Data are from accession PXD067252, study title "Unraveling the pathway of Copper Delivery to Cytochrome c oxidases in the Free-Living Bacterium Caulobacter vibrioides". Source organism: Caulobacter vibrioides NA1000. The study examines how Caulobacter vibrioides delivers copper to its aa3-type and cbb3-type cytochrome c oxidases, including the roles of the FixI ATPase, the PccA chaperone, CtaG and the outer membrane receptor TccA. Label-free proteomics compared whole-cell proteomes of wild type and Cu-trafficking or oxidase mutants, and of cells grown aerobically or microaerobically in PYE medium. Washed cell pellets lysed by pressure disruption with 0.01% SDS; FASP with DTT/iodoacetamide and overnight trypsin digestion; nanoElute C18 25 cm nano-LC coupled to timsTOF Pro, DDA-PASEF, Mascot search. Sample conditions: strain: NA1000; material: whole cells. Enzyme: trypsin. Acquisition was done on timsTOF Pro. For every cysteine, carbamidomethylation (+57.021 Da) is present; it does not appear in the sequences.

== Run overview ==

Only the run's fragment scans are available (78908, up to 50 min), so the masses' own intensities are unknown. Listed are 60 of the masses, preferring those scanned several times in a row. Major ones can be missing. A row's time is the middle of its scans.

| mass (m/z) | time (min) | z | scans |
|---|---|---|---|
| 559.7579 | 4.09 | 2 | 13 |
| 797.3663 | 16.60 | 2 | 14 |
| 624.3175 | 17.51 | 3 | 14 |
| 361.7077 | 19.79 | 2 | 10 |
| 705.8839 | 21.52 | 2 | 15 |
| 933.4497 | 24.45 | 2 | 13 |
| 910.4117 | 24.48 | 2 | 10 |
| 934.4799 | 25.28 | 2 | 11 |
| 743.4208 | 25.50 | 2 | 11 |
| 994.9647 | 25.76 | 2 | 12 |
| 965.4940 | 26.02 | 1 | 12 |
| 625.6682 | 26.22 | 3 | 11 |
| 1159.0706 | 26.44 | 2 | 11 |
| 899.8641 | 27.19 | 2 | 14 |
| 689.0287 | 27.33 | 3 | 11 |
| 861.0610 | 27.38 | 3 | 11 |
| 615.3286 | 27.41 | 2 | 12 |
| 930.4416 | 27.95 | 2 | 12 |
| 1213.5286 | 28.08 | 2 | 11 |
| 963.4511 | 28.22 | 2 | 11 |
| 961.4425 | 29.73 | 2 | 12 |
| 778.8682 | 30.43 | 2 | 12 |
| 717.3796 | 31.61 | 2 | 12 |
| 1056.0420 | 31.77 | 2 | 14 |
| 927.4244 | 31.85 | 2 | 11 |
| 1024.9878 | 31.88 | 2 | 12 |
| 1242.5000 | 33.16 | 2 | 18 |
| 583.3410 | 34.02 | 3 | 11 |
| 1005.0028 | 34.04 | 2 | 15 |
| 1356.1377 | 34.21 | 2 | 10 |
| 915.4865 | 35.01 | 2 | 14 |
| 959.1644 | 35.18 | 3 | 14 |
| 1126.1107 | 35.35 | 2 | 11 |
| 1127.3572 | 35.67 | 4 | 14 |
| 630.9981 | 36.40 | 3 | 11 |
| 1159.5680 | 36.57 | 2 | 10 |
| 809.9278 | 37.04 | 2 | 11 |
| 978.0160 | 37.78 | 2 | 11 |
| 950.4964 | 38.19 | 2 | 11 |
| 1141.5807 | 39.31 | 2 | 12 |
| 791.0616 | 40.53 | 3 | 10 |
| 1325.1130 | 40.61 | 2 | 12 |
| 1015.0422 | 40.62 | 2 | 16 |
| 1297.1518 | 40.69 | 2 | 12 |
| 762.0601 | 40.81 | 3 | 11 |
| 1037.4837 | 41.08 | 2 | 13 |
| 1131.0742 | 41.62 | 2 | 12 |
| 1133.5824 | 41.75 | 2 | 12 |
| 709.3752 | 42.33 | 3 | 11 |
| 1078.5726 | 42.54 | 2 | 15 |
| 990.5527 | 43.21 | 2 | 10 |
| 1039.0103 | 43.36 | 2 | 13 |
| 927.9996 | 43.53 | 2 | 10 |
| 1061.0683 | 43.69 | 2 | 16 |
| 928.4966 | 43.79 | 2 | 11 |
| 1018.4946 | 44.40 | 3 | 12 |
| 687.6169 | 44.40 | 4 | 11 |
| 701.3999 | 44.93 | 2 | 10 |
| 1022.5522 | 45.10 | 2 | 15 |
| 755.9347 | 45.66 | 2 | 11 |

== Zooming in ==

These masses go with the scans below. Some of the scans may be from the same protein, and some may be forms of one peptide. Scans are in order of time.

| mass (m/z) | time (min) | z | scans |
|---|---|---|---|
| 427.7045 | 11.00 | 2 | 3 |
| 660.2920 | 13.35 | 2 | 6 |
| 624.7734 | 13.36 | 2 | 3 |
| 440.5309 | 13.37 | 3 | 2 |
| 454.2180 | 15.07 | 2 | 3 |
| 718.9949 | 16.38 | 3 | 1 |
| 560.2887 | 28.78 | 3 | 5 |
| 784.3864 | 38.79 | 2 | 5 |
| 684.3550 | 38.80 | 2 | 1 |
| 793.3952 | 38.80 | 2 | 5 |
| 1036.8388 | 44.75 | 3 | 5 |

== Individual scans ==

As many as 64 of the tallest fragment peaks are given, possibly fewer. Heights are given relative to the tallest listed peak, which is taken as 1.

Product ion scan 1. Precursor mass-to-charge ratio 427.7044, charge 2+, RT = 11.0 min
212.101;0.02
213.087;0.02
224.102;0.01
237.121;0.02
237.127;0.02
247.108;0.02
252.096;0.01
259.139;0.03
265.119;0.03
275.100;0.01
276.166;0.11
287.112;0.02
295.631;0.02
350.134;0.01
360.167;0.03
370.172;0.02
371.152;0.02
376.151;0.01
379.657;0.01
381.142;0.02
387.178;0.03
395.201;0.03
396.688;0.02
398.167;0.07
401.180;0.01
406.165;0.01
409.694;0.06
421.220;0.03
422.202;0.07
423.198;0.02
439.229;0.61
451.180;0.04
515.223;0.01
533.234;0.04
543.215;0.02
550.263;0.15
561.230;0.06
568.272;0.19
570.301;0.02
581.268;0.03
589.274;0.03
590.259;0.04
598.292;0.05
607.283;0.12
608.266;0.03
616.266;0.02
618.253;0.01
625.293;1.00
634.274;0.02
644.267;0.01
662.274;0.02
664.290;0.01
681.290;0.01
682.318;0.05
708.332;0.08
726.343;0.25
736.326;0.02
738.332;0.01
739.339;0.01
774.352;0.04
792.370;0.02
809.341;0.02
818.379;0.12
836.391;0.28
Peak labels: 276.166 [y2 +TR] | 439.229 [y3 +Y] | 568.272 [y4 +E] | 625.293 [y5 +G] | 726.343 [y6 +T] | 421.220 [y3-H2O] | 422.202 [y3-NH3] | 550.263 [y4-H2O] | 607.283 [y5-H2O] | 608.266 [y5-NH3] | 708.332 [y6-H2O] | 212.101 [b2-H2O] | 213.087 [b2-NH3] | 398.167 [b4-H2O] | 561.230 [b5-H2O] | 662.274 [b6-H2O] | 259.139 [a3] | 237.121 [internal YT-CO] | 247.108 [internal YT-H2O] | 265.119 [internal YT] | 350.134 [internal GEY] | 451.180 [internal TGEY]
Top hit: QTGEYTR - 99%

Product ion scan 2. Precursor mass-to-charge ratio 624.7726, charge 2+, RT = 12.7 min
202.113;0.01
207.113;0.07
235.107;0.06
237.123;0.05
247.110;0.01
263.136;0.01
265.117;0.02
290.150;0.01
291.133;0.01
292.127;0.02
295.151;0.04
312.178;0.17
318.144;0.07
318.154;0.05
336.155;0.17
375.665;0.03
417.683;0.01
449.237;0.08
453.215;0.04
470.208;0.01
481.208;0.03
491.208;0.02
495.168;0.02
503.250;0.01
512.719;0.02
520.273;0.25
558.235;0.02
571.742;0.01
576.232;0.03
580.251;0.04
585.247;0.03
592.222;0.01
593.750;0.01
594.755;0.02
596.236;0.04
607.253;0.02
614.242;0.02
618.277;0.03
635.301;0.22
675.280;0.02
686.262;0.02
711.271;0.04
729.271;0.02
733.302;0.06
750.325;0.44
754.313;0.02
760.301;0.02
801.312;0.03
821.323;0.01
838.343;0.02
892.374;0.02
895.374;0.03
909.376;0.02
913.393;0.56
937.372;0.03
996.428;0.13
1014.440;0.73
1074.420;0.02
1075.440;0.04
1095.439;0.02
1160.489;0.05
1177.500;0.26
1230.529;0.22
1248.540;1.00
Peak labels: 312.178 [y2 +HR] | 449.237 [y3 +H] | 520.273 [y4 +A] | 635.301 [y5 +D] | 318.154 [y5++] | 750.325 [y6 +D] | 375.665 [y6++] | 913.393 [y7 +Y] | 1014.440 [y8 +T] | 1177.500 [y9 +Y] | 235.107 [b2 +AY] | 336.155 [b3 +T] | 614.242 [b5 +YD] | 729.271 [b6 +D] | 937.372 [b8 +AH] | 1074.420 [b9 +H] | 295.151 [y2-NH3] | 503.250 [y4-NH3] | 618.277 [y5-NH3] | 733.302 [y6-NH3] | 895.374 [y7-H2O] | 996.428 [y8-H2O] | 1160.489 [y9-NH3] | 580.251 [y9-H2O++] | 318.144 [b3-H2O] | 481.208 [b4-H2O] | 596.236 [b5-H2O] | 711.271 [b6-H2O] | 207.113 [a2] | 909.376 [a8] | 1248.540 [parent] | 237.123 [internal YT-CO] | 265.117 [internal YT] | 495.168 [internal TYDD]
Top hit: AYTYDDAHHR - 99%

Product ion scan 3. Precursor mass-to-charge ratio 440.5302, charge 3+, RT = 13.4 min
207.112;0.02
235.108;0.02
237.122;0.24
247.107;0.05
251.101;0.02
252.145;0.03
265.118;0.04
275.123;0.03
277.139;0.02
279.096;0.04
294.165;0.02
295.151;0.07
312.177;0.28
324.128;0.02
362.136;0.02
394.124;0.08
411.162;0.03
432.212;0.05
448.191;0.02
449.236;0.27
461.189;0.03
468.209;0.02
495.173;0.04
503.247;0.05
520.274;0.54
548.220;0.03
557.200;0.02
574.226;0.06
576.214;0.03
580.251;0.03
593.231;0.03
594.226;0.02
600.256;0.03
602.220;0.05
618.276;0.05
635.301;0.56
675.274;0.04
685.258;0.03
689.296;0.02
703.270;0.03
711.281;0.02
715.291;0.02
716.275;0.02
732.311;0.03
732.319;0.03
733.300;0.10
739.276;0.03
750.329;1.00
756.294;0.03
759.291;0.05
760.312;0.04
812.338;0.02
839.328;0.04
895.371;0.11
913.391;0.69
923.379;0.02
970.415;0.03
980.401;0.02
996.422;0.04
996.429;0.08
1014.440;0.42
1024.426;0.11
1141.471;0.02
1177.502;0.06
Compared with scan 2, this peptide measures about 71.04 Da heavier. The peaks in common include scan 2's y2, y3, y4, y5, y6, y7, y8 and y9.
Peak labels: 312.177 [y2 +HR] | 449.236 [y3 +H] | 520.274 [y4 +A] | 635.301 [y5 +D] | 750.329 [y6 +D] | 913.391 [y7 +Y] | 1014.440 [y8 +T] | 1177.502 [y9 +Y] | 294.165 [y2-H2O] | 295.151 [y2-NH3] | 432.212 [y3-NH3] | 503.247 [y4-NH3] | 618.276 [y5-NH3] | 732.319 [y6-H2O] | 733.300 [y6-NH3] | 448.191 [y7-H2O++] | 996.429 [y8-H2O] | 580.251 [y9-H2O++] | 207.112 [internal AY-CO] | 235.108 [internal AY] | 237.122 [internal YT-CO] | 247.107 [internal YT-H2O] | 251.101 [internal YD-CO] | 265.118 [internal YT] | 275.123 [internal HH] | 279.096 [internal YD] | 324.128 [internal DAH] | 394.124 [internal YDD] | 461.189 [internal DAHH] | 495.173 [internal TYDD]
Top hit: AAYTYDDAHHR - 99%

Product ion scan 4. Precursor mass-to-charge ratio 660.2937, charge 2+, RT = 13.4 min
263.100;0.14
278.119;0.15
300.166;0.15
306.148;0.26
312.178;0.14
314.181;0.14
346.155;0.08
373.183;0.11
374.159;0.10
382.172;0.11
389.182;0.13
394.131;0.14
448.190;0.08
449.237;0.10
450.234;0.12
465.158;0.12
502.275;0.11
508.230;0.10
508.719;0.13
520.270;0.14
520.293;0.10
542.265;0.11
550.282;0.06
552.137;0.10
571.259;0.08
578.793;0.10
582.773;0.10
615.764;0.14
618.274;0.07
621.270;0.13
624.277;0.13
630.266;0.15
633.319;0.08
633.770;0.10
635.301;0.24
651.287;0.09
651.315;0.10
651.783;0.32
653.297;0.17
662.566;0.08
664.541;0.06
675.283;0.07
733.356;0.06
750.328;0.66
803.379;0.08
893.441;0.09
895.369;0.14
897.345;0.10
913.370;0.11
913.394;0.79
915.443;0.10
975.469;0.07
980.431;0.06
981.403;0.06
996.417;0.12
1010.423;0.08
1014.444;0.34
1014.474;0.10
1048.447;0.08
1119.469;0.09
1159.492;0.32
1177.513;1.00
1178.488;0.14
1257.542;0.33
The same neutral mass as scan 3, in a different charge state and at about the same time. Shared peaks include that scan's y2, y3, y4, y5, y6, y7, y8 and y9.
Peak labels: 312.178 [y2 +HR] | 449.237 [y3 +H] | 520.270 [y4 +A] | 635.301 [y5 +D] | 750.328 [y6 +D] | 913.394 [y7 +Y] | 1014.444 [y8 +T] | 1177.513 [y9 +Y] | 306.148 [b3 +AAY] | 618.274 [y5-NH3] | 895.369 [y7-H2O] | 448.190 [y7-H2O++] | 996.417 [y8-H2O] | 1159.492 [y9-H2O] | 615.764 [y10-H2O++] | 389.182 [b4-H2O] | 651.287 [parent-H2O++] | 651.783 [parent-NH3++]
Top hit: AAYTYDDAHHR - 99%

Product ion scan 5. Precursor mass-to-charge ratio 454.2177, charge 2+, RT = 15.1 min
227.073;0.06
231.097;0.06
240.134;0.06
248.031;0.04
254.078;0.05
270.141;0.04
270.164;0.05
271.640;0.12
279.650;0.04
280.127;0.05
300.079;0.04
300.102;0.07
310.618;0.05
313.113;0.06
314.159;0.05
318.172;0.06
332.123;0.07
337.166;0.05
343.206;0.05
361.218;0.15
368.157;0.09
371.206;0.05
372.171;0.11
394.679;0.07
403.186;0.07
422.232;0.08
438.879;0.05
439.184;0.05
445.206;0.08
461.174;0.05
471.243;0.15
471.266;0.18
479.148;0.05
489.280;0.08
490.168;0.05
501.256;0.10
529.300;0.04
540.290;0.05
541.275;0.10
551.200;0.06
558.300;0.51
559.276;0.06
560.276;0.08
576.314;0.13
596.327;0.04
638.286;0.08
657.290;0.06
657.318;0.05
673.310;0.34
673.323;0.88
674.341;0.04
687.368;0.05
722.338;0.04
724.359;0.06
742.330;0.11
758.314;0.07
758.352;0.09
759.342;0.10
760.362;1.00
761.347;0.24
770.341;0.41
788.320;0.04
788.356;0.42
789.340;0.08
Peak labels: 361.218 [y3 +SVR] | 489.280 [y4 +Q] | 558.300 [y5 +S[-18.0106]] | 279.650 [y5++] | 673.323 [y6 +D] | 337.166 [y6++] | 760.362 [y7 +S] | 343.206 [y3-H2O] | 471.266 [y4-H2O] | 540.290 [y5-H2O] | 541.275 [y5-NH3] | 372.171 [y7-NH3++] | 332.123 [b3-H2O] | 445.206 [parent-H2O++] | 313.113 [internal DS[-18.0106]Q]
Top hit: FSDS[-18.0106]QSVR - 70%; or FSDSQS[-18.0106]VR - 15%; or something else - 15%

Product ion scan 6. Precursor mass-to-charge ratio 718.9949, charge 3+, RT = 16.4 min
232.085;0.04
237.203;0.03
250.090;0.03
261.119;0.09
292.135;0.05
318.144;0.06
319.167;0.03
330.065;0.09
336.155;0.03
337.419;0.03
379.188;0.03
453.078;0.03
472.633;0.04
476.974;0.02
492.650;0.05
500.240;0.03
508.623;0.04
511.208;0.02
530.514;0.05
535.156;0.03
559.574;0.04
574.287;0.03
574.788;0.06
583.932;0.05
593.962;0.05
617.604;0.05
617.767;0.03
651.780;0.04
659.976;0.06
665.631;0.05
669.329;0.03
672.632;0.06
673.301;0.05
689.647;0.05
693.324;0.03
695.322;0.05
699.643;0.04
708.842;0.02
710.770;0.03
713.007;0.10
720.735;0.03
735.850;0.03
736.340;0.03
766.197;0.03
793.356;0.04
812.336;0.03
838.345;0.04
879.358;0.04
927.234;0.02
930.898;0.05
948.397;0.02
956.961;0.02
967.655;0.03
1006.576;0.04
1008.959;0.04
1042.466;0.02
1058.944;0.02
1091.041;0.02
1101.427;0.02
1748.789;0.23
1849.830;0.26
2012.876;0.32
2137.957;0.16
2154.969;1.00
Relative to scan 4, the neutral mass is about 835.39 Da heavier. Moved by the same mass: scan 4's y7 to 1748.789 (y14 here), y8 to 1849.830 (y15 here), y9 to 2012.876 (y16 here).
Peak labels: 574.287 [y9++] | 735.850 [y12++ +DAH] | 793.356 [y13++ +D] | 1748.789 [y14 +Y] | 1849.830 [y15 +T] | 2012.876 [y16 +Y] | 1042.466 [y17++ +A] | 669.329 [y11-H2O++] | 2154.969 [parent] | 318.144 [internal AYT-H2O] | 336.155 [internal AYT]
Top hit: AAYTYDDAHHRQTGEYTR - 90%

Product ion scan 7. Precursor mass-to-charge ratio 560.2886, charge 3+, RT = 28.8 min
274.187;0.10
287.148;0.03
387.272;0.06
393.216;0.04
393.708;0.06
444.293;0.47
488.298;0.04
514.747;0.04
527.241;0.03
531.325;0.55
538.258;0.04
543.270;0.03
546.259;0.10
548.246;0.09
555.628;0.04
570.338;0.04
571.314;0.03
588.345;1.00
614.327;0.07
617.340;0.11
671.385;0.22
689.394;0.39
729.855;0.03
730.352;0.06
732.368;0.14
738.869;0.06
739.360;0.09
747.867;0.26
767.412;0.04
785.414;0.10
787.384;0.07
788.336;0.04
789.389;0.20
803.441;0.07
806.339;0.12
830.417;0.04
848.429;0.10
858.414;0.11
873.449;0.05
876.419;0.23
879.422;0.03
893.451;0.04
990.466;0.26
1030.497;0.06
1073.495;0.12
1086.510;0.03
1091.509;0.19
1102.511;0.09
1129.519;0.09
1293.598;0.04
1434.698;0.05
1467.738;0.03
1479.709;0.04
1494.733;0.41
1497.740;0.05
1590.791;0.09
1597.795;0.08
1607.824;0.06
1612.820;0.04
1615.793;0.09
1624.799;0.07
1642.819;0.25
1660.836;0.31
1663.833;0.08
Peak labels: 274.187 [y2 +VR] | 387.272 [y3 +L] | 444.293 [y4 +G] | 531.325 [y5 +S] | 588.345 [y6 +G] | 689.394 [y7 +T] | 803.441 [y8 +N] | 1494.733 [y14] | 747.867 [y14++] | 1607.824 [y15 +L] | 488.298 [b4] | 617.340 [b5 +E] | 732.368 [b6 +D] | 789.389 [b7 +G] | 876.419 [b8 +S] | 990.466 [b9 +N] | 1091.509 [b10 +T] | 546.259 [b10++] | 570.338 [y6-H2O] | 571.314 [y6-NH3] | 671.385 [y7-H2O] | 393.216 [y8-H2O++] | 393.708 [y8-NH3++] | 873.449 [y9-NH3] | 738.869 [y14-H2O++] | 739.360 [y14-NH3++] | 1590.791 [y15-NH3] | 858.414 [b8-H2O] | 1073.495 [b10-H2O] | 848.429 [a8] | 548.246 [internal FRED]
Top hit: ALFREDGSNTGSGLVR - 99%

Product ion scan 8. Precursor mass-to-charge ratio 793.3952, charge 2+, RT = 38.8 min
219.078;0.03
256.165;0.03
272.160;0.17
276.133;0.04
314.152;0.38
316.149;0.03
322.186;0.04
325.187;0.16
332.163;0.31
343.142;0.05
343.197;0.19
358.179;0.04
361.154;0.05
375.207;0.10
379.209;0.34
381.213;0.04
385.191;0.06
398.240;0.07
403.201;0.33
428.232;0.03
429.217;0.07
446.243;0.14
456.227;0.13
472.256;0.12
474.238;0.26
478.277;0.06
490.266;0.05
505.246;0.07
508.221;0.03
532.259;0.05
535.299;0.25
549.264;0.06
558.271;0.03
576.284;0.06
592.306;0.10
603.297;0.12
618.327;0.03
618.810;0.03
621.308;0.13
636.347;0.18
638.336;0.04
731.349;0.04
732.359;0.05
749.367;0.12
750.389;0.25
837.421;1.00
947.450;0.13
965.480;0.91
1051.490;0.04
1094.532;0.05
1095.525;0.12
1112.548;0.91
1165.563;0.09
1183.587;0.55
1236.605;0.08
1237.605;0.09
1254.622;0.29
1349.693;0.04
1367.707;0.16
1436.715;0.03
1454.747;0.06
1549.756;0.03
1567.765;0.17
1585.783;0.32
Peak labels: 322.186 [y2 +FR] | 379.209 [y3 +G] | 478.277 [y4 +V] | 535.299 [y5 +G] | 636.347 [y6 +T] | 750.389 [y7 +N] | 837.421 [y8 +S] | 965.480 [y9 +Q] | 1112.548 [y10 +F] | 1183.587 [y11 +A] | 1254.622 [y12 +A] | 1367.707 [y13 +L] | 1454.747 [y14 +S] | 219.078 [b2 +MS] | 332.163 [b3 +L] | 403.201 [b4 +A] | 474.238 [b5 +A] | 621.308 [b6 +F] | 749.367 [b7 +Q] | 1051.490 [b10 +SNT] | 1094.532 [y10-H2O] | 1095.525 [y10-NH3] | 1236.605 [y12-H2O] | 1237.605 [y12-NH3] | 618.810 [y12-H2O++] | 1349.693 [y13-H2O] | 314.152 [b3-H2O] | 385.191 [b4-H2O] | 456.227 [b5-H2O] | 603.297 [b6-H2O] | 731.349 [b7-H2O] | 375.207 [a4] | 446.243 [a5] | 1585.783 [parent] | 256.165 [internal LAA] | 272.160 [internal SLA] | 276.133 [internal FQ] | 343.197 [internal SLAA]
Top hit: MSLAAFQSNTGVGFR - 99%

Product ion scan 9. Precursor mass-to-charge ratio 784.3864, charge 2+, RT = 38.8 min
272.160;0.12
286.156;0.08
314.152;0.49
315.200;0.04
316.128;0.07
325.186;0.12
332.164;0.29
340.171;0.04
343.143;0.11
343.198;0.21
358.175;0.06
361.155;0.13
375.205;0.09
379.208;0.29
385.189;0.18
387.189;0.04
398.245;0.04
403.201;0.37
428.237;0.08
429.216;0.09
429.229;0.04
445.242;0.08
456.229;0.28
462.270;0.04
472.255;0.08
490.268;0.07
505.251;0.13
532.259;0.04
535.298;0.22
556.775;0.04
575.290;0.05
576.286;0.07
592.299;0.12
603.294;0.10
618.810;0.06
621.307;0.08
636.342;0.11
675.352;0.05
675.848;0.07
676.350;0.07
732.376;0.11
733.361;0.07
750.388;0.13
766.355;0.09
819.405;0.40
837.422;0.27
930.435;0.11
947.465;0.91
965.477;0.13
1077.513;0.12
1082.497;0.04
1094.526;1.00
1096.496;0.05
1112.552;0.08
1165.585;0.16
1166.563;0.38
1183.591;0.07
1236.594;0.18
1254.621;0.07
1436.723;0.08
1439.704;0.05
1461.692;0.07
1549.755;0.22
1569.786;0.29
Relative to scan 8, this peptide measures about 18.02 Da lighter. The peaks in common include scan 8's b3, b4, b6, y3, y5, y6 and y7. Shifted by that mass: scan 8's y8 to 819.405, y9 to 947.465, y10 to 1094.526, y11 to 1165.585, y12 to 1236.594.
Peak labels: 379.208 [y3 +GFR] | 535.298 [y5 +GV] | 636.342 [y6 +T] | 750.388 [y7 +N] | 819.405 [y8 +S[-18.0106]] | 947.465 [y9 +Q] | 1094.526 [y10 +F] | 1165.585 [y11 +A] | 1236.594 [y12 +A] | 618.810 [y12++] | 675.352 [y13++ +L] | 1436.723 [y14 +S] | 332.164 [b3 +MSL] | 403.201 [b4 +A] | 621.307 [b6 +AF] | 732.376 [y7-H2O] | 733.361 [y7-NH3] | 930.435 [y9-NH3] | 1077.513 [y10-NH3] | 314.152 [b3-H2O] | 385.189 [b4-H2O] | 456.229 [b5-H2O] | 603.294 [b6-H2O] | 375.205 [a4] | 272.160 [internal SLA] | 343.198 [internal SLAA] | 675.848 [y13++ iso1] | 676.350 [y13++ iso2]
Top hit: MSLAAFQS[-18.0106]NTGVGFR - 90%

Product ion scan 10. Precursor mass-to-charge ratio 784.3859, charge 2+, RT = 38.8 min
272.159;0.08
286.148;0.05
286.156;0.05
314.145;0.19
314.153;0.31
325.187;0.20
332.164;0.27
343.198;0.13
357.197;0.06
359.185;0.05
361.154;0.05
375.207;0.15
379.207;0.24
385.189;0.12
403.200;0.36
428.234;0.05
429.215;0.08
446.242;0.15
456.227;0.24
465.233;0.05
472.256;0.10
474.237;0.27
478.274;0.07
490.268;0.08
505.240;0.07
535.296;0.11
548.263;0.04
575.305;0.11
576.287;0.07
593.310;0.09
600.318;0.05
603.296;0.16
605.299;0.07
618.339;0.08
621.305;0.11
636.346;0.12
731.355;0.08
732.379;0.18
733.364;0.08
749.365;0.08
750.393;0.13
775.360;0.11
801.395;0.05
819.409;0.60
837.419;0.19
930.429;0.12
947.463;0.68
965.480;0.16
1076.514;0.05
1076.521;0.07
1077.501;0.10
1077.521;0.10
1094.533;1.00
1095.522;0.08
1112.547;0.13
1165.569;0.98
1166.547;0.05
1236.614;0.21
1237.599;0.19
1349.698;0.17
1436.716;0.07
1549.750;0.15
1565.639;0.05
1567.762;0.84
Same precursor as scan 9 and at about the same time. The peaks in common include scan 9's y6, y7, y8, y9, y10, y11, y12 and y14.
Peak labels: 379.207 [y3 +GFR] | 478.274 [y4 +V] | 535.296 [y5 +G] | 636.346 [y6 +T] | 750.393 [y7 +N] | 819.409 [y8 +S[-18.0106]] | 947.463 [y9 +Q] | 1094.533 [y10 +F] | 1165.569 [y11 +A] | 1236.614 [y12 +A] | 1349.698 [y13 +L] | 1436.716 [y14 +S] | 332.164 [b3 +MSL] | 403.200 [b4 +A] | 474.237 [b5 +A] | 621.305 [b6 +F] | 749.365 [b7 +Q] | 618.339 [y6-H2O] | 732.379 [y7-H2O] | 733.364 [y7-NH3] | 801.395 [y8-H2O] | 930.429 [y9-NH3] | 465.233 [y9-H2O++] | 1076.521 [y10-H2O] | 1077.521 [y10-NH3] | 314.153 [b3-H2O] | 385.189 [b4-H2O] | 456.227 [b5-H2O] | 603.296 [b6-H2O] | 731.355 [b7-H2O] | 375.207 [a4] | 446.242 [a5] | 593.310 [a6] | 1567.762 [parent] | 272.159 [internal SLA] | 343.198 [internal SLAA]
Top hit: MSLAAFQS[-18.0106]NTGVGFR - 85%; or something else - 15%

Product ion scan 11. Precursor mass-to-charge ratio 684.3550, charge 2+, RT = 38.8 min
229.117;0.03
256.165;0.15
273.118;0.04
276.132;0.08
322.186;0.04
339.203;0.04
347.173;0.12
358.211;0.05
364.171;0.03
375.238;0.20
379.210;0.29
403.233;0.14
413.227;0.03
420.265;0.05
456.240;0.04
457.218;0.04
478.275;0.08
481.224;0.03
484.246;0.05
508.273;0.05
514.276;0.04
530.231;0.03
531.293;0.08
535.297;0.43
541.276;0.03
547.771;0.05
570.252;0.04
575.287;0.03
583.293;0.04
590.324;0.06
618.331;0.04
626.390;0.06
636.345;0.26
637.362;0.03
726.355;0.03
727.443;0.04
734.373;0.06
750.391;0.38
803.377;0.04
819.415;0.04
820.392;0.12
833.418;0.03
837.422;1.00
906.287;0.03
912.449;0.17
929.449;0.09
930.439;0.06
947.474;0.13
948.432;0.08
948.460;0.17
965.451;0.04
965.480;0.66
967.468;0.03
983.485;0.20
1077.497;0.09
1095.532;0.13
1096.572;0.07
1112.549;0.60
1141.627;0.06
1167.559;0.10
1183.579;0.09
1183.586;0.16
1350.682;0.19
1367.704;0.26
Compared with scan 8, this peptide measures about 218.08 Da lighter. Recurring here: scan 8's y4, y5, y6, y7, y8, y9, y10 and y11. Moved by the same mass: scan 8's b5 to 256.165 (b3 here), b6 to 403.233 (b4 here), b7 to 531.293 (b5 here), b10 to 833.418 (b8 here).
Peak labels: 322.186 [y2 +FR] | 379.210 [y3 +G] | 478.275 [y4 +V] | 535.297 [y5 +G] | 636.345 [y6 +T] | 750.391 [y7 +N] | 837.422 [y8 +S] | 965.480 [y9 +Q] | 1112.549 [y10 +F] | 1183.586 [y11 +A] | 256.165 [b3 +LAA] | 403.233 [b4 +F] | 531.293 [b5 +Q] | 618.331 [b6 +S] | 833.418 [b8 +NT] | 819.415 [y8-H2O] | 820.392 [y8-NH3] | 947.474 [y9-H2O] | 948.460 [y9-NH3] | 1095.532 [y10-NH3] | 547.771 [y10-H2O++] | 583.293 [y11-H2O++] | 375.238 [a4] | 1367.704 [parent] | 273.118 [internal NTG] | 276.132 [internal FQ] | 347.173 [internal AFQ]
Top hit: LAAFQSNTGVGFR - 99%

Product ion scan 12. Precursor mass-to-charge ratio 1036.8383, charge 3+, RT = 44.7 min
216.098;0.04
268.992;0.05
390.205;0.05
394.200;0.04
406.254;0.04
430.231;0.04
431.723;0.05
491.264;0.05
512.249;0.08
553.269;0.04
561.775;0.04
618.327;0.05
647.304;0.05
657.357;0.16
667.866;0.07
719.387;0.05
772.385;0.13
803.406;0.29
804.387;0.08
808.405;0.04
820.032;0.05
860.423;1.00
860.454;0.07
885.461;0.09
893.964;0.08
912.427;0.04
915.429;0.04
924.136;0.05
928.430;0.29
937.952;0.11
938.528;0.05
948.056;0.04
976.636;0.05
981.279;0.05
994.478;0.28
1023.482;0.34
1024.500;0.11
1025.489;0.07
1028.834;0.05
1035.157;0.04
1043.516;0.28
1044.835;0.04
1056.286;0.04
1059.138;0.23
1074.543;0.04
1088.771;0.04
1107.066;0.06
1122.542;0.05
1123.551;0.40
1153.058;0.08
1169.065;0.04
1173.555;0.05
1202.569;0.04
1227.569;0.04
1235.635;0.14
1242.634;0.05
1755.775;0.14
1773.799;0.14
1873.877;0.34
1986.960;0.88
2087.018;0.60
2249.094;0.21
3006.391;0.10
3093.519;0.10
Peak labels: 390.205 [y3 +NTR] | 491.264 [y4 +T] | 803.406 [y7 +PNT] | 860.423 [y8 +G] | 1023.482 [y9 +Y] | 512.249 [y9++] | 1122.542 [y10 +V] | 561.775 [y10++] | 1235.635 [y11 +L] | 618.327 [y11++] | 667.866 [y12++ +V] | 1169.065 [y22++] | 216.098 [b3 +GSA] | 430.231 [b5 +LT] | 657.357 [b8 +GGL] | 772.385 [b9 +D] | 885.461 [b10 +L] | 1873.877 [b20] | 1986.960 [b21 +L] | 2249.094 [b23 +VY] | 553.269 [y10-NH3++]
Top hit: GSALTGGLDLN[+0.9840]GDGDTLDTVLVYGPNTTNTR - 75%; or something else - 25%

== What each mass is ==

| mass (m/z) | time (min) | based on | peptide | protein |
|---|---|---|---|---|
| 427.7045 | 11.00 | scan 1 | QTGEYTR | TonB-dependent receptor (A0A0H3C4Q2) |
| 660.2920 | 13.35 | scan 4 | AAYTYDDAHHR | TonB-dependent receptor (A0A0H3C4Q2) |
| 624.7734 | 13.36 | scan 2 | AYTYDDAHHR | TonB-dependent receptor (A0A0H3C4Q2) |
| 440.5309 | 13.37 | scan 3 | AAYTYDDAHHR | TonB-dependent receptor (A0A0H3C4Q2) |
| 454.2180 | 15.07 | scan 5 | FSDS[-18.0106]QSVR (site uncertain) | TonB-dependent receptor (A0A0H3C4Q2) |
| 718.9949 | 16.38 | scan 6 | AAYTYDDAHHRQTGEYTR | TonB-dependent receptor (A0A0H3C4Q2) |
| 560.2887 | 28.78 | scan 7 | ALFREDGSNTGSGLVR | TonB-dependent receptor (A0A0H3C4Q2) |
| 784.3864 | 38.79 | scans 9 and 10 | MSLAAFQS[-18.0106]NTGVGFR | TonB-dependent receptor (A0A0H3C4Q2) |
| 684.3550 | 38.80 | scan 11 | LAAFQSNTGVGFR | TonB-dependent receptor (A0A0H3C4Q2) |
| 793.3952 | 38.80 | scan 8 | MSLAAFQSNTGVGFR | TonB-dependent receptor (A0A0H3C4Q2) |
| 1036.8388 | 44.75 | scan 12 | GSALTGGLDLN[+0.9840]GDGDTLDTVLVYGPNTTNTR (uncertain) | TonB-dependent receptor (A0A0H3C4Q2), if the peptide is right |

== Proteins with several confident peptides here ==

- Scans 1, 2, 3, 4, 5, 6, 7, 8, 9, 10 and 11: 8 peptides of TonB-dependent receptor (CCNA_00210, A0A0H3C4Q2). These scans cover residues 261-275, 341-356 and 399-424 of its 803 residues. Scan 12 may belong here too.